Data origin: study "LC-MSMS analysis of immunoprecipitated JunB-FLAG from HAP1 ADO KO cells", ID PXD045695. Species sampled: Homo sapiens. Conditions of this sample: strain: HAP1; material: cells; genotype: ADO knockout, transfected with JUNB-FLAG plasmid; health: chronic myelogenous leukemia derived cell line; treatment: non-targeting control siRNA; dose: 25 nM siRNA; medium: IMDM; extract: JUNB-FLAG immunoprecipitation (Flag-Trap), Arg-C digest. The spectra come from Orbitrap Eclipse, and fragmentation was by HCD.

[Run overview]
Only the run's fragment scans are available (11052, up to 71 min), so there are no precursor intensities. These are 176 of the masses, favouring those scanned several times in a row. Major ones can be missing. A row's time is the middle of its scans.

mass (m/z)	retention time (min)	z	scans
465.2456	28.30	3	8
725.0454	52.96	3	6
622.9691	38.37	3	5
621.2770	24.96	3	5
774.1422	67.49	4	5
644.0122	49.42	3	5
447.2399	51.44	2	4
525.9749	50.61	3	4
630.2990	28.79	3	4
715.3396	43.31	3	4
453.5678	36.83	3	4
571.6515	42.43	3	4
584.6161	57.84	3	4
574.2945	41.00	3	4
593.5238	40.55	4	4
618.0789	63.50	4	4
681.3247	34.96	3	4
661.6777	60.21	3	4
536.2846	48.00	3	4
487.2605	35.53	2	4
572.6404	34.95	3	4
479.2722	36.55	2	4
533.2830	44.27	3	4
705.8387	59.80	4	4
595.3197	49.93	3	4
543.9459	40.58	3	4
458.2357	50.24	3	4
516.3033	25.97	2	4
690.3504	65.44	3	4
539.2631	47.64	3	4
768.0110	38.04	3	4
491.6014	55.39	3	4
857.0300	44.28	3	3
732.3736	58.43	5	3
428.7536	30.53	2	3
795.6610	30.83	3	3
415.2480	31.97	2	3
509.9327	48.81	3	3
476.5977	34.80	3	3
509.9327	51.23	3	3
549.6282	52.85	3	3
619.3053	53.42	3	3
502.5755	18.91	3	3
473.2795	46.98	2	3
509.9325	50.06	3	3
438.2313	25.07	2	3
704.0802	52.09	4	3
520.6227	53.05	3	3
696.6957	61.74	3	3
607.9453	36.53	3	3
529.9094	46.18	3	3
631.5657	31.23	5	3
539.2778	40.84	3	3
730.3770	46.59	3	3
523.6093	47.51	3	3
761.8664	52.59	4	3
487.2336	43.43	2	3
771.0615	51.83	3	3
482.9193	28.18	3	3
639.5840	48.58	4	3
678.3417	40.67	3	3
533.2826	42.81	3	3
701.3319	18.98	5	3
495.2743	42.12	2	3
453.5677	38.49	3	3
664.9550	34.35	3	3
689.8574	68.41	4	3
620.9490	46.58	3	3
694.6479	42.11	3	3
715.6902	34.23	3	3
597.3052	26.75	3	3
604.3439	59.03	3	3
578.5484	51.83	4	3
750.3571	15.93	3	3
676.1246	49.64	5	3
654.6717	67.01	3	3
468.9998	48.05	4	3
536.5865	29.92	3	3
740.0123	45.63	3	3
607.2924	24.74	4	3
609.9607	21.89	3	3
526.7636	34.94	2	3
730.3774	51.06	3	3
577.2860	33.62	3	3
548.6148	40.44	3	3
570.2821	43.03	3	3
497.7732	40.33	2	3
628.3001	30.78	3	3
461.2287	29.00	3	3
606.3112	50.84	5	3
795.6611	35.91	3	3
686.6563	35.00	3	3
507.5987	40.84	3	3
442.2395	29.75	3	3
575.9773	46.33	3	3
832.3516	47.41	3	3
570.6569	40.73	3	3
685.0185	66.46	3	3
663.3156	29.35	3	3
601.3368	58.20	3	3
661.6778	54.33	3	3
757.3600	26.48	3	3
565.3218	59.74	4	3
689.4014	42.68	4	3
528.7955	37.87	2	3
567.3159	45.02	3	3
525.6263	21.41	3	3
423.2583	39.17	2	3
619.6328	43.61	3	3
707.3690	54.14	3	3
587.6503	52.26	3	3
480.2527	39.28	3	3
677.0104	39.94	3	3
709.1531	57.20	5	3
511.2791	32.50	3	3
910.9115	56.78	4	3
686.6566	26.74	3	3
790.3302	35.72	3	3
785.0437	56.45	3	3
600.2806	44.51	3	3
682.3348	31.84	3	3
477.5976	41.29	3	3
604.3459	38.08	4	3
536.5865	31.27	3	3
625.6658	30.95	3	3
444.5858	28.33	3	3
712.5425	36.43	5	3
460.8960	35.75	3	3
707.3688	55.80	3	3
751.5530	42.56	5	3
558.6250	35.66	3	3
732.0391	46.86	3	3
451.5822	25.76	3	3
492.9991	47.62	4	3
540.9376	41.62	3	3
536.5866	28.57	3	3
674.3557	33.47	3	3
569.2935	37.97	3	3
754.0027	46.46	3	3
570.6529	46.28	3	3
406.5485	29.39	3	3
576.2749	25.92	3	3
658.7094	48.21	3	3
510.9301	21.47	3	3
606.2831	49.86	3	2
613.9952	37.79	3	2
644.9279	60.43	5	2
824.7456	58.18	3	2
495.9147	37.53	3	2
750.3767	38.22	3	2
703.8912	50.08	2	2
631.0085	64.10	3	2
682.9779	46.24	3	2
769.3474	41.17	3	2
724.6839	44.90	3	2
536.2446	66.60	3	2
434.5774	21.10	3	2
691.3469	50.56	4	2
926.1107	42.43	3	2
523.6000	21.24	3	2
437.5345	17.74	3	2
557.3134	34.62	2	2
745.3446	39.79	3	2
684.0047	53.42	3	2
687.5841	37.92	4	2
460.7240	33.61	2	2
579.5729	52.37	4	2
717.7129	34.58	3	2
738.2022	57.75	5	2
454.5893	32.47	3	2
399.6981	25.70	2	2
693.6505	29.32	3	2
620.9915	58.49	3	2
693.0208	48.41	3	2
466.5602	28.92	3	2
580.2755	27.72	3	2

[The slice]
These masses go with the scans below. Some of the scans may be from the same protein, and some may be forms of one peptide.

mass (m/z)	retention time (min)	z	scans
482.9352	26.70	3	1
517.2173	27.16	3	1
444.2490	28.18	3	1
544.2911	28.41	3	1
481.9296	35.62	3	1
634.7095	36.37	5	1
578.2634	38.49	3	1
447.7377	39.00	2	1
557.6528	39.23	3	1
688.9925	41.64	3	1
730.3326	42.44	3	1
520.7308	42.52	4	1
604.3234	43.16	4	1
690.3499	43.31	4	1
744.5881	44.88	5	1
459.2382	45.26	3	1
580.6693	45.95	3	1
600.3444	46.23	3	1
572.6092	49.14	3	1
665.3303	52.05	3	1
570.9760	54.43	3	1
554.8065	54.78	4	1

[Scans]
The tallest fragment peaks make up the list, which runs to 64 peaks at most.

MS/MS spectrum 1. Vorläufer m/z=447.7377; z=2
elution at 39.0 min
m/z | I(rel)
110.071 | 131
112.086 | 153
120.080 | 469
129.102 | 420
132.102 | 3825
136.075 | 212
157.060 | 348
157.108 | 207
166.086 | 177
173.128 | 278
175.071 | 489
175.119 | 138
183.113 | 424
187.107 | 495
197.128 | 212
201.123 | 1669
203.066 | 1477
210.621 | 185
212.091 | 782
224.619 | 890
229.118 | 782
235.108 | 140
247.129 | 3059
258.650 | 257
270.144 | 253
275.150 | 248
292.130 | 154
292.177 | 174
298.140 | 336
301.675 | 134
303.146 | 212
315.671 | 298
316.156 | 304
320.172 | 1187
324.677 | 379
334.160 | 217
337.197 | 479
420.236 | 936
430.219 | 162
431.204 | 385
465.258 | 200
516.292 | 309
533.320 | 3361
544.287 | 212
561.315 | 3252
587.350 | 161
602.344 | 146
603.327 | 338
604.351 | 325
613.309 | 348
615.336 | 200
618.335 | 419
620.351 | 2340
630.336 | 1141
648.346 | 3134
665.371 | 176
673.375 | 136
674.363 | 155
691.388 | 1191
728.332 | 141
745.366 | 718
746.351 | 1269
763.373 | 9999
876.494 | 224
Ranked matches:
* RYQLSDL - high, 98%
From: Proteasomal ATPase-associated factor 1 (PAAF1, Q9BRP4)
Annotation:
- 132.102: y1
- 247.129: y2
- 334.160: y3
- 320.172: b2
- 561.315: b4
- 648.346: b5
- 324.677: b5++
- 763.373: b6
- 229.118: y2-H2O
- 303.146: b2-NH3
- 430.219: b3-H2O
- 431.204: b3-NH3
- 544.287: b4-NH3
- 630.336: b5-H2O
- 315.671: b5-H2O++
- 745.366: b6-H2O
- 746.351: b6-NH3
- 292.177: a2
- 420.236: a3
- 533.320: a4
- 620.351: a5
- 173.128: LS-CO internal
- 175.071: SD-CO internal
- 183.113: LS-H2O internal
- 201.123: LS internal
- 203.066: SD internal
- 292.130: YQ internal
- 112.086: imm R-NH3
- 136.075: imm Y

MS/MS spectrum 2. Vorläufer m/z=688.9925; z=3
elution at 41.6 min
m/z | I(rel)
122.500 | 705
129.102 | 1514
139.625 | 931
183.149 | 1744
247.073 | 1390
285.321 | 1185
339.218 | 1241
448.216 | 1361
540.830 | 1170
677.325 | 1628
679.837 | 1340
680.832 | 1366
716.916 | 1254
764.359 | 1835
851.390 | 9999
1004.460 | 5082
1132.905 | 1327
Ranked matches:
* MDSLKWDQPISSTQESGR - fairly high, 90%
From: Uncharacterized protein C6orf47 (C6orf47, O95873)
Annotation:
- 448.216: y4
- 677.325: y6
- 764.359: y7
- 851.390: y8
- 247.073: b2
- 1004.460: b8

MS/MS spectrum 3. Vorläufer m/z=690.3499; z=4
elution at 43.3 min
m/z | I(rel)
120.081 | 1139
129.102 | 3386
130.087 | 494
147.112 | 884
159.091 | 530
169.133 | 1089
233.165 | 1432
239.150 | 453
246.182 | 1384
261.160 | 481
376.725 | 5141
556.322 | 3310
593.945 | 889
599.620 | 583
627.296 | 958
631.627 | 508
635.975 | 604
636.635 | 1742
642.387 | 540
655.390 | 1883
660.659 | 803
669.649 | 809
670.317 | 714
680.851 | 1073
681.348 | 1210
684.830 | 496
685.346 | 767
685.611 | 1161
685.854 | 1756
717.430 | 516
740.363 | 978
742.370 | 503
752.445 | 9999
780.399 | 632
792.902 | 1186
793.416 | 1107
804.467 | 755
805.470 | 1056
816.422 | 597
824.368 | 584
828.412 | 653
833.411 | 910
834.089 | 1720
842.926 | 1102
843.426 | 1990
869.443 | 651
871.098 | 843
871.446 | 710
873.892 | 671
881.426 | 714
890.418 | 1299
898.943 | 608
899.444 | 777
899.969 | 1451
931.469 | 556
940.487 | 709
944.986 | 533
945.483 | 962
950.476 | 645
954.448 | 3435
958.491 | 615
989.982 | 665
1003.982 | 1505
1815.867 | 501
Ranked matches:
* FIKFQEMKMQEHSDQVPVGNIPR - fairly high, 90%
From: DNA replication licensing factor MCM7 (MCM7, P33993)
Annotation:
- 556.322: y5
- 655.390: y6
- 752.445: y7
- 376.725: y7++
- 833.411: y21+++
- 871.098: y22+++
- 261.160: b2
- 793.416: b6
- 890.418: b14++
- 593.945: b14+++
- 954.448: b15++
- 636.635: b15+++
- 1003.982: b16++
- 669.649: b16+++
- 233.165: a2
- 685.854: prec-H2O++++
- 120.081: imm F

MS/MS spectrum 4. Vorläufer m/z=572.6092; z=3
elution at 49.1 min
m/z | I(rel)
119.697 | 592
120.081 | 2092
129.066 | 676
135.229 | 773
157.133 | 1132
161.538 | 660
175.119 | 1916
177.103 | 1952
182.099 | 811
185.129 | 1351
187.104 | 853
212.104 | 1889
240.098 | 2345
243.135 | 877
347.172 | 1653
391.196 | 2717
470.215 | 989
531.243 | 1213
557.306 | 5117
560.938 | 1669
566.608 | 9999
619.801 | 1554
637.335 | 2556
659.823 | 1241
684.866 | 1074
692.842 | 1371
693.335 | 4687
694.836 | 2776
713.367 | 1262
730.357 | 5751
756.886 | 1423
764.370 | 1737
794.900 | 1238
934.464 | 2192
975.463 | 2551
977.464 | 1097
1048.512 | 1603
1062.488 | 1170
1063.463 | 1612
Ranked matches:
* QQAAFRDFDFVSER - fairly high, 90%
From: Serine/threonine-protein kinase N3 (PKN3, Q6P5Z2)
Annotation:
- 175.119: y1
- 391.196: y3
- 637.335: y5
- 694.836: y11++
- 730.357: y12++
- 240.098: b2-NH3
- 531.243: b9-H2O++
- 566.608: prec-H2O+++
- 120.081: imm F

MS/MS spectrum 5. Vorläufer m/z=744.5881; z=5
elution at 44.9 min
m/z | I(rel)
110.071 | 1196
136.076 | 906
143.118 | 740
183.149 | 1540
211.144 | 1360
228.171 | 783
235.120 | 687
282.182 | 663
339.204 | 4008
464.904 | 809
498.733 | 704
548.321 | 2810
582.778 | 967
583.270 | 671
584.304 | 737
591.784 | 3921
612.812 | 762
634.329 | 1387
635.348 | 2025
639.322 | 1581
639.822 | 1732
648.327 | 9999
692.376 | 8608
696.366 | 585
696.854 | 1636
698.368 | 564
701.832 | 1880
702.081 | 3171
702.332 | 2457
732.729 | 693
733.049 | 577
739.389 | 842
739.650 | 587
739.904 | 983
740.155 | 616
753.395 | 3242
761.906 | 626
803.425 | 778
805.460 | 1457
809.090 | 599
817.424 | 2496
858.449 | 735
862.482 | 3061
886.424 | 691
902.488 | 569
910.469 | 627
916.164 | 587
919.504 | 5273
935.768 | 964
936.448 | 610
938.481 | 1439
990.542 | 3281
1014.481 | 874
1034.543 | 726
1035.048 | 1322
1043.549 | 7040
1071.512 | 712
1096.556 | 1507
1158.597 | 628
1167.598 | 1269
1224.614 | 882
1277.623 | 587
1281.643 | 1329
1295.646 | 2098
Ranked matches:
* HPEKQGSYSPALPLQPLGGHKGTGYQAGGLGSPYLR - fairly high, 90%
From: Uncharacterized protein C15orf39 (C15orf39, Q6ZRI6)
Annotation:
- 548.321: y4
- 635.348: y5
- 692.376: y6
- 805.460: y7
- 862.482: y8
- 919.504: y9
- 990.542: y10
- 938.481: y19++
- 1043.549: y21++
- 902.488: y27+++
- 235.120: b2
- 591.784: b11++
- 1295.646: b12
- 648.327: b12++
- 696.854: b13++
- 464.904: b13+++
- 753.395: b14++
- 817.424: b15++
- 910.469: b26+++
- 1034.543: y21-H2O++
- 498.733: b9-H2O++
- 582.778: b11-H2O++
- 583.270: b11-NH3++
- 1277.623: b12-H2O
- 639.322: b12-H2O++
- 183.149: LP-CO internal
- 211.144: LP internal
- 282.182: PAL internal
- 339.204: PLQ internal
- 110.071: imm H
- 136.076: imm Y
- 639.822: b12-H2O++ isotope
- 1035.048: y21-H2O++ isotope

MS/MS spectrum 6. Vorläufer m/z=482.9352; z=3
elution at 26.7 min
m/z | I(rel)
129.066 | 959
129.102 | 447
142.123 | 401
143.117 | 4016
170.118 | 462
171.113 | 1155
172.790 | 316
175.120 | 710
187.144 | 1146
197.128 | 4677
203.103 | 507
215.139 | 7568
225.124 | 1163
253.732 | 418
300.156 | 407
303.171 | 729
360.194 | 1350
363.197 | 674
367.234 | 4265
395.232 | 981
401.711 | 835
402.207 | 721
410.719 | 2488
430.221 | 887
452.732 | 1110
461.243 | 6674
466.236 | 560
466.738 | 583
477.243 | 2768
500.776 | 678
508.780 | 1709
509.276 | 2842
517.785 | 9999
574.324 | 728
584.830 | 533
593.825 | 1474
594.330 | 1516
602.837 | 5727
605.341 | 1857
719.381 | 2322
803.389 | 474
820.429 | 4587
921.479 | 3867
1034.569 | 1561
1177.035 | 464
Ranked matches:
* EIGILTTNKNTSR - high, 99%
From: Abl interactor 1 (ABI1, Q8IZP0) (or a close relative)
Annotation:
- 175.120: y1
- 363.197: y3
- 477.243: y4
- 605.341: y5
- 303.171: y5++
- 719.381: y6
- 360.194: y6++
- 820.429: y7
- 410.719: y7++
- 921.479: y8
- 461.243: y8++
- 1034.569: y9
- 517.785: y9++
- 574.324: y10++
- 602.837: y11++
- 300.156: b3
- 401.711: y7-H2O++
- 402.207: y7-NH3++
- 452.732: y8-NH3++
- 508.780: y9-H2O++
- 509.276: y9-NH3++
- 594.330: y11-NH3++
- 225.124: b2-H2O
- 395.232: b4-H2O
- 215.139: a2
- 143.117: IG-CO internal
- 171.113: IG internal
- 203.103: TT internal

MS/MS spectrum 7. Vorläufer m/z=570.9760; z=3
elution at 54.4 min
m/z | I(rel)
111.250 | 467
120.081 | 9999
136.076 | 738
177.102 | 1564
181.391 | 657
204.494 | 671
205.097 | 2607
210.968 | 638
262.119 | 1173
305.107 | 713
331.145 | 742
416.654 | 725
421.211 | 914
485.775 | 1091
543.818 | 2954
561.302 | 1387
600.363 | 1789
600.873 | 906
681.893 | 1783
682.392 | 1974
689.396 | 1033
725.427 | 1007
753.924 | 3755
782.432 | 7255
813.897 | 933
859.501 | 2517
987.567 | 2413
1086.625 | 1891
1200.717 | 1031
Ranked matches:
* FGGSYIVQGLKSIGER - high, 99%
From: Protein timeless homolog (TIMELESS, Q9UNS1)
Annotation:
- 561.302: y5
- 689.396: y6
- 859.501: y8
- 987.567: y9
- 1086.625: y10
- 543.818: y10++
- 600.363: y11++
- 681.893: y12++
- 753.924: y14++
- 782.432: y15++
- 205.097: b2
- 262.119: b3
- 485.775: y9-NH3++
- 331.145: b4-H2O
- 177.102: a2
- 421.211: GSYI internal
- 120.081: imm F
- 136.076: imm Y
- 682.392: y12++ isotope

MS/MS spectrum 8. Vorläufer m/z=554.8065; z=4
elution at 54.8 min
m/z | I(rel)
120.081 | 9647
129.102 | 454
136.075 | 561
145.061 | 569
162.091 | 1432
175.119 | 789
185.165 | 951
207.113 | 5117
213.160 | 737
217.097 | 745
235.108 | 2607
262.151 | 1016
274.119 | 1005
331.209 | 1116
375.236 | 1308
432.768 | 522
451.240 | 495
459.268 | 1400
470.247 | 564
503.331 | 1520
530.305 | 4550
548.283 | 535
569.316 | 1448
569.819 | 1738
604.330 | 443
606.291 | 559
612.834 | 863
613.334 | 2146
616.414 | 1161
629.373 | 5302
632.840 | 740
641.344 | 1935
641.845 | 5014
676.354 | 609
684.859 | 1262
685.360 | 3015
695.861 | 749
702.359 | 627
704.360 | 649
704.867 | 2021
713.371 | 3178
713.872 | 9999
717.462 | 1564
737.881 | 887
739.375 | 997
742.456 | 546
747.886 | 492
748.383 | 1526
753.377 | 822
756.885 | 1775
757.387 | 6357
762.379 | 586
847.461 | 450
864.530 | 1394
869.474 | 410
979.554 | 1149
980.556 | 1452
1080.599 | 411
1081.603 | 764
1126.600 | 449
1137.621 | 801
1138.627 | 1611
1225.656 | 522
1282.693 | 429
Ranked matches:
* VLQTEQAVKEYNALVAQGVR - high, 99%
From: Mth938 domain-containing protein (AAMDC, Q9H7C9)
Annotation:
- 175.119: y1
- 331.209: y3
- 459.268: y4
- 530.305: y5
- 629.373: y6
- 742.456: y7
- 213.160: b2
- 869.474: b8
- 1126.600: b10
- 702.359: b12++
- 737.881: b13++
- 753.377: b7-NH3
- 979.554: b9-H2O
- 185.165: a2
- 136.075: imm Y

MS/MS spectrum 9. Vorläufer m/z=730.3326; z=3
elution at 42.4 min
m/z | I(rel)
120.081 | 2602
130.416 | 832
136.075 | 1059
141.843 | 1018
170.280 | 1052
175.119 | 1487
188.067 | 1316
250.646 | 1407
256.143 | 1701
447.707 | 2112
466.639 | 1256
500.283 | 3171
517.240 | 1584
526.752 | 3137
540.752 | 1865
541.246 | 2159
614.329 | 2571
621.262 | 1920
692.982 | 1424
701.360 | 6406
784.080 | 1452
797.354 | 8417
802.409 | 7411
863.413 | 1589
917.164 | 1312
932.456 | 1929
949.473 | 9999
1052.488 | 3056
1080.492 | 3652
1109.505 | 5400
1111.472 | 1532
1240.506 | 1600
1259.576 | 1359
Ranked matches:
* NPRGEEGGPWC[Carbamidomethyl]FTSNPEVR - high, 99%
From: Hepatocyte growth factor (HGF, P14210)
Annotation:
- 175.119: y1
- 500.283: y4
- 250.646: y4++
- 614.329: y5
- 701.360: y6
- 802.409: y7
- 949.473: y8
- 1109.505: y9
- 797.354: b8
- 447.707: b9++
- 1080.492: b10
- 540.752: b10++
- 1240.506: b11
- 932.456: y8-NH3
- 1052.488: a10
- 120.081: imm F

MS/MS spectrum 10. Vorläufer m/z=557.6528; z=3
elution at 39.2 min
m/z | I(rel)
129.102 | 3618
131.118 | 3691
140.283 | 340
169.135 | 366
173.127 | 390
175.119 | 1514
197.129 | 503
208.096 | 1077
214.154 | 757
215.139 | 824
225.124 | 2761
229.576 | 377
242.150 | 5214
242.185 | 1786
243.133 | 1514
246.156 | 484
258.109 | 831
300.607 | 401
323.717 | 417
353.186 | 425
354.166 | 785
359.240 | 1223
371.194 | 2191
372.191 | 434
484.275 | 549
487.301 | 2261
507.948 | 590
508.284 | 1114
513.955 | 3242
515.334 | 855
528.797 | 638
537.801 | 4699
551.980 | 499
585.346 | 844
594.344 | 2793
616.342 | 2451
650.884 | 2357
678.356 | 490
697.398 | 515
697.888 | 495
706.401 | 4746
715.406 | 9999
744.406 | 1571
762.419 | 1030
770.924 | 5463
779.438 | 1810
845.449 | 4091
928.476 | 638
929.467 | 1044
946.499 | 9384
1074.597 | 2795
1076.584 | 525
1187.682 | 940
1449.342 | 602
Ranked matches:
* LQELLKTTQEQLAR - high, 99%
From: Ribosome-binding protein 1 (RRBP1, Q9P2E9)
Annotation:
- 175.119: y1
- 246.156: y2
- 359.240: y3
- 487.301: y4
- 616.342: y5
- 744.406: y6
- 845.449: y7
- 946.499: y8
- 1074.597: y9
- 537.801: y9++
- 1187.682: y10
- 594.344: y10++
- 650.884: y11++
- 715.406: y12++
- 779.438: y13++
- 242.150: b2
- 371.194: b3
- 484.275: b4
- 928.476: y8-H2O
- 929.467: y8-NH3
- 528.797: y9-H2O++
- 585.346: y10-H2O++
- 706.401: y12-H2O++
- 770.924: y13-NH3++
- 225.124: b2-NH3
- 353.186: b3-H2O
- 354.166: b3-NH3
- 214.154: a2
- 551.980: prec-NH3+++
- 215.139: EL-CO internal
- 242.185: LK internal
- 243.133: EL internal
- 258.109: QE internal

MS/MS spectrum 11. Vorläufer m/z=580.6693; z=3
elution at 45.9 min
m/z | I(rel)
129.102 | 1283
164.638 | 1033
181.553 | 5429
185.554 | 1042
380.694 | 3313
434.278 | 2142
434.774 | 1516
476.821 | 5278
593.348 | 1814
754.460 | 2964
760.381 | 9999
Ranked matches:
* RLQLKDIIPTQMQR - low, 60%
From: Rho guanine nucleotide exchange factor 12 (ARHGEF12, Q9NZN5), if the peptide is right
Annotation:
- 760.381: y6
- 380.694: y6++
- 754.460: b6
- 434.278: b7++

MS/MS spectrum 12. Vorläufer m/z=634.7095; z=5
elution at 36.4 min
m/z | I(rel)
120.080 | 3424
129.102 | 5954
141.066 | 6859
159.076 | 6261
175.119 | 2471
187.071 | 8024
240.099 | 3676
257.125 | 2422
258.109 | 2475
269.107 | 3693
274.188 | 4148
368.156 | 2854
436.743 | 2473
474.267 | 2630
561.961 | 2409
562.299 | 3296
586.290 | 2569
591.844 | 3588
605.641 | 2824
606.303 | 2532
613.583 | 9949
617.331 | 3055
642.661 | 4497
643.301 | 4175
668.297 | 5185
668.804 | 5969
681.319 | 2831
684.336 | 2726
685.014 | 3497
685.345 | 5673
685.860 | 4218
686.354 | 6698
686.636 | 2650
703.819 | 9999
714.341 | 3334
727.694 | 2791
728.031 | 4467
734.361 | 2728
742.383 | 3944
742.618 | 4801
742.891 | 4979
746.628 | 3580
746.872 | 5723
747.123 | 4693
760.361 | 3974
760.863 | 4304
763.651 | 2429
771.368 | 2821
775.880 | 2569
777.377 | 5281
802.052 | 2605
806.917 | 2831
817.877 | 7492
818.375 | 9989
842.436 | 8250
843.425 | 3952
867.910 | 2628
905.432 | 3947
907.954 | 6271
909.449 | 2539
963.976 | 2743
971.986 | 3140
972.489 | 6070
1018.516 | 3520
Ranked matches:
* ADAEKAQEQQQQMAELHSKLQSSEAEVR - high, 99%
From: Ribosome-binding protein 1 (RRBP1, Q9P2E9)
Annotation:
- 175.119: y1
- 274.188: y2
- 474.267: y4
- 777.377: y7
- 905.432: y8
- 1018.516: y9
- 617.331: y11++
- 685.860: y12++
- 806.917: y14++
- 842.436: y15++
- 561.961: y15+++
- 907.954: y16++
- 605.641: y16+++
- 971.986: y17++
- 187.071: b2
- 258.109: b3
- 714.341: b7
- 240.099: b3-H2O
- 159.076: a2
- 562.299: y15+++ isotope
- 972.489: y17++ isotope

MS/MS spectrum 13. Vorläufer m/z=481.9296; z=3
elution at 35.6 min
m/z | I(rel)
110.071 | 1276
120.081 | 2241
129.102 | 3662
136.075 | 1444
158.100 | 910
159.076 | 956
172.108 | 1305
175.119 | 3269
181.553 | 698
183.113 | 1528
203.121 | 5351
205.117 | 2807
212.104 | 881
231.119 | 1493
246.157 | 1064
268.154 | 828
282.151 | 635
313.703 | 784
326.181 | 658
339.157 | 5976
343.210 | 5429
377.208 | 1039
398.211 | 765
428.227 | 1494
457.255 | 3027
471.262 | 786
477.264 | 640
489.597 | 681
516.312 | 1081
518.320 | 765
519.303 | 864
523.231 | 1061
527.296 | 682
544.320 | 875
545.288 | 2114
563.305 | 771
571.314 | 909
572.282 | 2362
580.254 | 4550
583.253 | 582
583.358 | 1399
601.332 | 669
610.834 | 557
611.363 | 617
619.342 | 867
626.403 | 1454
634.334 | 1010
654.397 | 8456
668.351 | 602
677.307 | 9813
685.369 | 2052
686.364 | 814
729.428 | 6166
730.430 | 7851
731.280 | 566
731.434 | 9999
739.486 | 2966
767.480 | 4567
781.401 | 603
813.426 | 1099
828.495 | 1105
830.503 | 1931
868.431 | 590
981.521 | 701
Ranked matches:
* ALRELALPGC[Carbamidomethyl]TSR - high, 99%
From: Uncharacterized protein C15orf39 (C15orf39, Q6ZRI6)
Annotation:
- 175.119: y1
- 523.231: y4
- 580.254: y5
- 677.307: y6
- 339.157: y6++
- 583.358: b5
- 654.397: b6
- 767.480: b7
- 626.403: a6
- 739.486: a7

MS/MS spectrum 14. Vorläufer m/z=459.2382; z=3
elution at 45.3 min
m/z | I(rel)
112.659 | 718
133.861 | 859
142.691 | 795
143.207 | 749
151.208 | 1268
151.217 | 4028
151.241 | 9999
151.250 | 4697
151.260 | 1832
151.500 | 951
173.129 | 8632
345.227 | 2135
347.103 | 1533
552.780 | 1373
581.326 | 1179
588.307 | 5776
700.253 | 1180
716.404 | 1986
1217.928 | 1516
Ranked matches:
* SLADC[Carbamidomethyl]IKQDIGR - fairly high, 90%
From: Neurotrypsin (PRSS12, P56730)
Annotation:
- 345.227: y3
- 588.307: y5
- 716.404: y6
- 552.780: y9++
- 173.129: a2
- 347.103: ADC[Carbamidomethyl] internal

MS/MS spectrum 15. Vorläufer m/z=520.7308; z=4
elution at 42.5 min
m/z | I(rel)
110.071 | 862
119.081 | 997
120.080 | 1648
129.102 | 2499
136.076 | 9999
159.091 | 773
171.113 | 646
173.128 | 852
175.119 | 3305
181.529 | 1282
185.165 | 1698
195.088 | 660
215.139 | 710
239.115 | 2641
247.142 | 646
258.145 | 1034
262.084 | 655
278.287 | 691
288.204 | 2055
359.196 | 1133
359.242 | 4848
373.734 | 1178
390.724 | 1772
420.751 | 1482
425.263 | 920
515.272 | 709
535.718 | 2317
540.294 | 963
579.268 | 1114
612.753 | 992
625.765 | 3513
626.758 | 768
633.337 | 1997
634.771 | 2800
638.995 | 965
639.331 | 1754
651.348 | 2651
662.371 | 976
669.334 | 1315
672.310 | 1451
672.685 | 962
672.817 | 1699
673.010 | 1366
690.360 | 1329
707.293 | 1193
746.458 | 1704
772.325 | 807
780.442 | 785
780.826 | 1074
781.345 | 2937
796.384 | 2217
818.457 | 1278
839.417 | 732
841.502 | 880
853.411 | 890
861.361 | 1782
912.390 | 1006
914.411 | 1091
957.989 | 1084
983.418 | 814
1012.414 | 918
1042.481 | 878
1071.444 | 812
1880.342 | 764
Ranked matches:
* SGLTC[Carbamidomethyl]SMWDKNMEDLHR - high, 98%
From: Hepatocyte growth factor (HGF, P14210)
Annotation:
- 175.119: y1
- 425.263: y3
- 540.294: y4
- 669.334: y5
- 914.411: y7
- 579.268: y9++
- 672.310: y10++
- 781.345: y12++
- 861.361: y13++
- 258.145: b3
- 359.196: b4
- 110.071: imm H
- 159.091: imm W
- 672.817: y10++ isotope

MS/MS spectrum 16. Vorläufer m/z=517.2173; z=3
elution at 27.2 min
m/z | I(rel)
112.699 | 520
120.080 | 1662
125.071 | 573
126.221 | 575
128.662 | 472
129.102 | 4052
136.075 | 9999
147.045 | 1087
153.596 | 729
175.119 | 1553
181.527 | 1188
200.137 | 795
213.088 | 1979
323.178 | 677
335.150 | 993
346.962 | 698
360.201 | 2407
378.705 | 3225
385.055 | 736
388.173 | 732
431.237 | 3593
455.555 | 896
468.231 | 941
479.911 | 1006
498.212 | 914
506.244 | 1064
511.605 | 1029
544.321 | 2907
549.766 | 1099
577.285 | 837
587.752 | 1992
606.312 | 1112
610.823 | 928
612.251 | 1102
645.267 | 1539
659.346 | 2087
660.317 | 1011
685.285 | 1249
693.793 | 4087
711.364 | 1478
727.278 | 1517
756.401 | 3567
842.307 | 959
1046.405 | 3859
Ranked matches:
* YPDKGFDDNYC[Carbamidomethyl]R - high, 99%
From: Hepatocyte growth factor (HGF, P14210)
Annotation:
- 175.119: y1
- 335.150: y2
- 498.212: y3
- 612.251: y4
- 727.278: y5
- 842.307: y6
- 1046.405: y8
- 587.752: y9++
- 645.267: y10++
- 693.793: y11++
- 685.285: y11-NH3++
- 213.088: PD internal
- 120.080: imm F
- 136.075: imm Y

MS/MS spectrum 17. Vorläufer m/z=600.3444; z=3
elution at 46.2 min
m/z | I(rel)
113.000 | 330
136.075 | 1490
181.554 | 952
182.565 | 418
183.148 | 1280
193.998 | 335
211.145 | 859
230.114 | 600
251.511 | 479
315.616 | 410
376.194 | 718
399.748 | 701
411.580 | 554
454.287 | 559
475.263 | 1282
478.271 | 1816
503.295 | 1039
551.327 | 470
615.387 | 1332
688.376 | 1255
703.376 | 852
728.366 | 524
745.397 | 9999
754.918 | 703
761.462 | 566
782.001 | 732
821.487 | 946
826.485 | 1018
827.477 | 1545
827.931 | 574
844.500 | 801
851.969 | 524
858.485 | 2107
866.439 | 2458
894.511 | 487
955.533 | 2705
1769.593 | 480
Ranked matches:
* QTPKLLYPLGGQTNLR - fairly high, 90%
From: Nucleoporin NUP188 (NUP188, Q5SRE5)
Annotation:
- 503.295: y4
- 688.376: y6
- 745.397: y7
- 858.485: y8
- 955.533: y9
- 478.271: y9++
- 230.114: b2
- 844.500: b7
- 728.366: y7-NH3
- 826.485: b7-H2O
- 183.148: PL-CO internal
- 211.145: PL internal
- 615.387: PKLLY internal
- 136.075: imm Y

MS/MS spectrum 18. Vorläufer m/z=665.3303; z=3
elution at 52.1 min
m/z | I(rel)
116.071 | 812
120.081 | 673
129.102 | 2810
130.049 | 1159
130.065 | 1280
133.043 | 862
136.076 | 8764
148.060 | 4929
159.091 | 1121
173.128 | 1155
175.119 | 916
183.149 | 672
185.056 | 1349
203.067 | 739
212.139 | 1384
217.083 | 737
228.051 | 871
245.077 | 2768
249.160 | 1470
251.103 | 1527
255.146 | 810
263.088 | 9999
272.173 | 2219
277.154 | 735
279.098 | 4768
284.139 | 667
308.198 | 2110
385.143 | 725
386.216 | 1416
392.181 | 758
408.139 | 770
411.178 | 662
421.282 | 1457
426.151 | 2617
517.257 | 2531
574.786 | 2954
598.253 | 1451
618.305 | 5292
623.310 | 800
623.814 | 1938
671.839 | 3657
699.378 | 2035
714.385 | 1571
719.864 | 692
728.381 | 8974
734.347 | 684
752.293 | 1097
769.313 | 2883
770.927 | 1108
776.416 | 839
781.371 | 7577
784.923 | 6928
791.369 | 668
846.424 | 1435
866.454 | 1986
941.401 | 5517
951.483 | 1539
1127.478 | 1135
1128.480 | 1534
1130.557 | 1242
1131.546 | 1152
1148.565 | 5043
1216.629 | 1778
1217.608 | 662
Ranked matches:
* KAASFLKDDGDPPLLYDE - fairly high, 90%
From: Serine/threonine-protein kinase RIO3 (RIOK3, O14730)
Annotation:
- 148.060: y1
- 263.088: y2
- 426.151: y3
- 846.424: y7
- 1148.565: b11
- 574.786: b11++
- 623.310: b12++
- 671.839: b13++
- 728.381: b14++
- 784.923: b15++
- 866.454: b16++
- 130.049: y1-H2O
- 245.077: y2-H2O
- 408.139: y3-H2O
- 1130.557: b11-H2O
- 1131.546: b11-NH3
- 719.864: b14-NH3++
- 776.416: b15-NH3++
- 249.160: LY-CO internal
- 251.103: YD-CO internal
- 277.154: LY internal
- 279.098: YD internal
- 308.198: PPL internal
- 392.181: LYD internal
- 421.282: PPLL internal
- 699.378: PPLLYD internal
- 120.081: imm F
- 136.076: imm Y

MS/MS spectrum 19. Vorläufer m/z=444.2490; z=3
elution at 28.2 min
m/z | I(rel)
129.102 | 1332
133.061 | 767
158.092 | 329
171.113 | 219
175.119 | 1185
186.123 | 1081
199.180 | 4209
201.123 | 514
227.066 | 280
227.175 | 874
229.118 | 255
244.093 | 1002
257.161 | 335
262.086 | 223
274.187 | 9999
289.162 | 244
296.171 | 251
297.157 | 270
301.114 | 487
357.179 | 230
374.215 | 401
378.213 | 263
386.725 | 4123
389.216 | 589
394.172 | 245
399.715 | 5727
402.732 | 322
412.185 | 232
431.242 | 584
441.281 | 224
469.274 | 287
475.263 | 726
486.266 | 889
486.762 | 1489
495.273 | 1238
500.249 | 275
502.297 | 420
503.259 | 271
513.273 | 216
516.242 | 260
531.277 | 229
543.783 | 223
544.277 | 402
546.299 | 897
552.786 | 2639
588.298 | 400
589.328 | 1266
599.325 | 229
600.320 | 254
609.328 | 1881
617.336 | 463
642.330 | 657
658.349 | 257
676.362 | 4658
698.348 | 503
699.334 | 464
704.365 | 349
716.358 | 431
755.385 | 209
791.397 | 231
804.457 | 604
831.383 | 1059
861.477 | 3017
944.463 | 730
Ranked matches:
* LLDQGKSSLDVR - high, 99%
From: Inhibin beta A chain (INHBA, P08476)
Annotation:
- 175.119: y1
- 274.187: y2
- 389.216: y3
- 502.297: y4
- 589.328: y5
- 676.362: y6
- 804.457: y7
- 402.732: y7++
- 861.477: y8
- 431.242: y8++
- 495.273: y9++
- 552.786: y10++
- 609.328: y11++
- 227.175: b2
- 158.092: y1-NH3
- 257.161: y2-NH3
- 658.349: y6-H2O
- 486.266: y9-H2O++
- 486.762: y9-NH3++
- 543.783: y10-H2O++
- 544.277: y10-NH3++
- 600.320: y11-H2O++
- 199.180: a2
- 186.123: GK internal
- 201.123: SL internal
- 229.118: LD internal
- 244.093: DQ internal
- 301.114: DQG internal
- 357.179: LDQ internal

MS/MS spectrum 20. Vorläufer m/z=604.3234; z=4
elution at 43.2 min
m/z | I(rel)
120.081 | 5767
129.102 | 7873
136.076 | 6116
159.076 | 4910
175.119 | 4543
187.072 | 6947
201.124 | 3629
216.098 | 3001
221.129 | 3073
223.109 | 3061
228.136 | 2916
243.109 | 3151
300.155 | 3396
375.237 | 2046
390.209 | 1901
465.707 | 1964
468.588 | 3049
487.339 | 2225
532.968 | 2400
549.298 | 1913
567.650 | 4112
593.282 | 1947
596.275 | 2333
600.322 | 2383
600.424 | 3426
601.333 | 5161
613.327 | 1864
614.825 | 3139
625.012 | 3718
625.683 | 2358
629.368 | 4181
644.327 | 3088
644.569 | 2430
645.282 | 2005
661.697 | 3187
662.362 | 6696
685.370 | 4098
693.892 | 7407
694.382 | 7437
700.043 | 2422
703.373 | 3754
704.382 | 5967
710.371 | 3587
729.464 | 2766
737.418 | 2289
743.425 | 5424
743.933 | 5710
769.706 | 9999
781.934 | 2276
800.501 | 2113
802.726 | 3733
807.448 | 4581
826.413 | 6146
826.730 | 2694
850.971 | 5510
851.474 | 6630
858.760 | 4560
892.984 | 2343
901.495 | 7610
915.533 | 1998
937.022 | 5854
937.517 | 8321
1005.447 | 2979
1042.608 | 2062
Ranked matches:
* DALNQATSQVESKQNAELAKLR - high, 99%
From: Ribosome-binding protein 1 (RRBP1, Q9P2E9)
Annotation:
- 175.119: y1
- 487.339: y4
- 600.424: y5
- 729.464: y6
- 800.501: y7
- 1042.608: y9
- 629.368: y11++
- 693.892: y12++
- 743.425: y13++
- 807.448: y14++
- 850.971: y15++
- 567.650: y15+++
- 901.495: y16++
- 601.333: y16+++
- 937.022: y17++
- 625.012: y17+++
- 187.072: b2
- 300.155: b3
- 685.370: y12-NH3++
- 892.984: y16-NH3++
- 596.275: b6-NH3
- 159.076: a2
- 743.933: y13++ isotope
- 851.474: y15++ isotope
- 937.517: y17++ isotope

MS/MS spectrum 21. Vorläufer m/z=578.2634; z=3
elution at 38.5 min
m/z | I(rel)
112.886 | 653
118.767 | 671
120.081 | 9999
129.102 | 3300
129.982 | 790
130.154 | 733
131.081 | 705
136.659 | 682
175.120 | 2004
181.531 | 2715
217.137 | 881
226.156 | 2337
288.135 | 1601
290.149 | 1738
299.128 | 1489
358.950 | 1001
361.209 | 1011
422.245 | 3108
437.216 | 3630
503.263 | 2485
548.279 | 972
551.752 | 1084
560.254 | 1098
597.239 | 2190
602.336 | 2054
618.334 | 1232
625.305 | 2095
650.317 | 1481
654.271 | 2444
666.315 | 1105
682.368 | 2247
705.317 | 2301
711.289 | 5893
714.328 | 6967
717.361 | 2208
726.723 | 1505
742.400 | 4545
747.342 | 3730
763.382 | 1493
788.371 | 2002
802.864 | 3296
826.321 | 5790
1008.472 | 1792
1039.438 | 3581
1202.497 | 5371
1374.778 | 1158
Ranked matches:
* ASFPKYGGVDGGC[Carbamidomethyl]FDR - high, 99%
From: DDB1- and CUL4-associated factor 1 (DCAF1, Q9Y4B6)
Annotation:
- 175.120: y1
- 290.149: y2
- 437.216: y3
- 299.128: y4++
- 654.271: y5
- 711.289: y6
- 826.321: y7
- 1039.438: y10
- 1202.497: y11
- 714.328: y13++
- 705.317: y13-H2O++
- 288.135: b3-H2O
- 560.254: b12-NH3++
- 131.081: a2
- 226.156: PK internal
- 503.263: PKYGG internal
- 602.336: PKYGGV internal
- 120.081: imm F

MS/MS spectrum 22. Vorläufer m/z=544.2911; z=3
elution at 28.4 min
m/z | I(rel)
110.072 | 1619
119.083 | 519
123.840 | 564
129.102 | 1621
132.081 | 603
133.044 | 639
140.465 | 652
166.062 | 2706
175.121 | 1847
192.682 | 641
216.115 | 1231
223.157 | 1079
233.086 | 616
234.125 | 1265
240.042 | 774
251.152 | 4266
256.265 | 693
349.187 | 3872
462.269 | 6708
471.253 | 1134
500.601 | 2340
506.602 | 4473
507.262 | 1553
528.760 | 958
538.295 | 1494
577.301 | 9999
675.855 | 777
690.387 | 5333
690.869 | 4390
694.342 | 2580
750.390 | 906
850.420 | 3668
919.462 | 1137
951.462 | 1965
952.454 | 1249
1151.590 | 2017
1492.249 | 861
Ranked matches:
* IHTKSITC[Carbamidomethyl]LDISSR - high, 99%
From: Proteasomal ATPase-associated factor 1 (PAAF1, Q9BRP4)
Annotation:
- 175.121: y1
- 349.187: y3
- 462.269: y4
- 577.301: y5
- 690.387: y6
- 850.420: y7
- 951.462: y8
- 1151.590: y10
- 690.869: y12++
- 506.602: y13+++
- 251.152: b2
- 471.253: b8++
- 750.390: y13-H2O++
- 223.157: a2
- 538.295: prec-H2O+++
- 110.072: imm H
- 133.044: imm C(cam)

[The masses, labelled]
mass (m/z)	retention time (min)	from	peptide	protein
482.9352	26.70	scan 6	EIGILTTNKNTSR	ABI1 (or a close relative)
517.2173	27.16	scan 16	YPDKGFDDNYC[Carbamidomethyl]R	HGF
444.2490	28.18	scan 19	LLDQGKSSLDVR	INHBA
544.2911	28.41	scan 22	IHTKSITC[Carbamidomethyl]LDISSR	PAAF1
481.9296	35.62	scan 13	ALRELALPGC[Carbamidomethyl]TSR	C15orf39
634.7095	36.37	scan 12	ADAEKAQEQQQQMAELHSKLQSSEAEVR	RRBP1
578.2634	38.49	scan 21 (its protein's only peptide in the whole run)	ASFPKYGGVDGGC[Carbamidomethyl]FDR	DCAF1 (rests on one peptide)
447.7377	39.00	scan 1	RYQLSDL	PAAF1
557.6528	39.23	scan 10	LQELLKTTQEQLAR	RRBP1
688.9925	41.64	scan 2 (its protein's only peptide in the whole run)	MDSLKWDQPISSTQESGR	C6orf47 (rests on one peptide)
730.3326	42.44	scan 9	NPRGEEGGPWC[Carbamidomethyl]FTSNPEVR	HGF
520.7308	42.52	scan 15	SGLTC[Carbamidomethyl]SMWDKNMEDLHR	HGF
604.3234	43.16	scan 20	DALNQATSQVESKQNAELAKLR	RRBP1
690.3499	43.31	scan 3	FIKFQEMKMQEHSDQVPVGNIPR	MCM7
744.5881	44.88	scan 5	HPEKQGSYSPALPLQPLGGHKGTGYQAGGLGSPYLR	C15orf39
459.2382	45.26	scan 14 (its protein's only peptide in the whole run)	SLADC[Carbamidomethyl]IKQDIGR	PRSS12 (rests on one peptide)
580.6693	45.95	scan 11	RLQLKDIIPTQMQR (uncertain)	ARHGEF12, if the peptide is right
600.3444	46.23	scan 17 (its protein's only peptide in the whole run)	QTPKLLYPLGGQTNLR	NUP188 (rests on one peptide)
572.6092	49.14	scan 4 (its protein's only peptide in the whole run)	QQAAFRDFDFVSER	PKN3 (rests on one peptide)
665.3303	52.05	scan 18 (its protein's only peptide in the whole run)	KAASFLKDDGDPPLLYDE	RIOK3 (rests on one peptide)
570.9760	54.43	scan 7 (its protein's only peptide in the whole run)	FGGSYIVQGLKSIGER	TIMELESS (rests on one peptide)
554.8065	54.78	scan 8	VLQTEQAVKEYNALVAQGVR	AAMDC

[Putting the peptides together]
- Scans 1 and 22: 2 peptides of Proteasomal ATPase-associated factor 1 (PAAF1, Q9BRP4). These scans cover residues 90-103 and 386-392 of its 392 residues.
- Scans 5 and 13: 2 peptides of Uncharacterized protein C15orf39 (C15orf39, Q6ZRI6). These scans cover residues 291-326 and 883-895 of its 1047 residues.
- Scans 9, 15 and 16: 3 peptides of Hepatocyte growth factor (HGF, P14210). These scans cover residues 179-197, 250-261 and 408-424 of its 728 residues.
- Scans 10, 12 and 20: 3 peptides of Ribosome-binding protein 1 (RRBP1, Q9P2E9). These scans cover residues 807-828, 903-930 and 1370-1383 of its 1410 residues.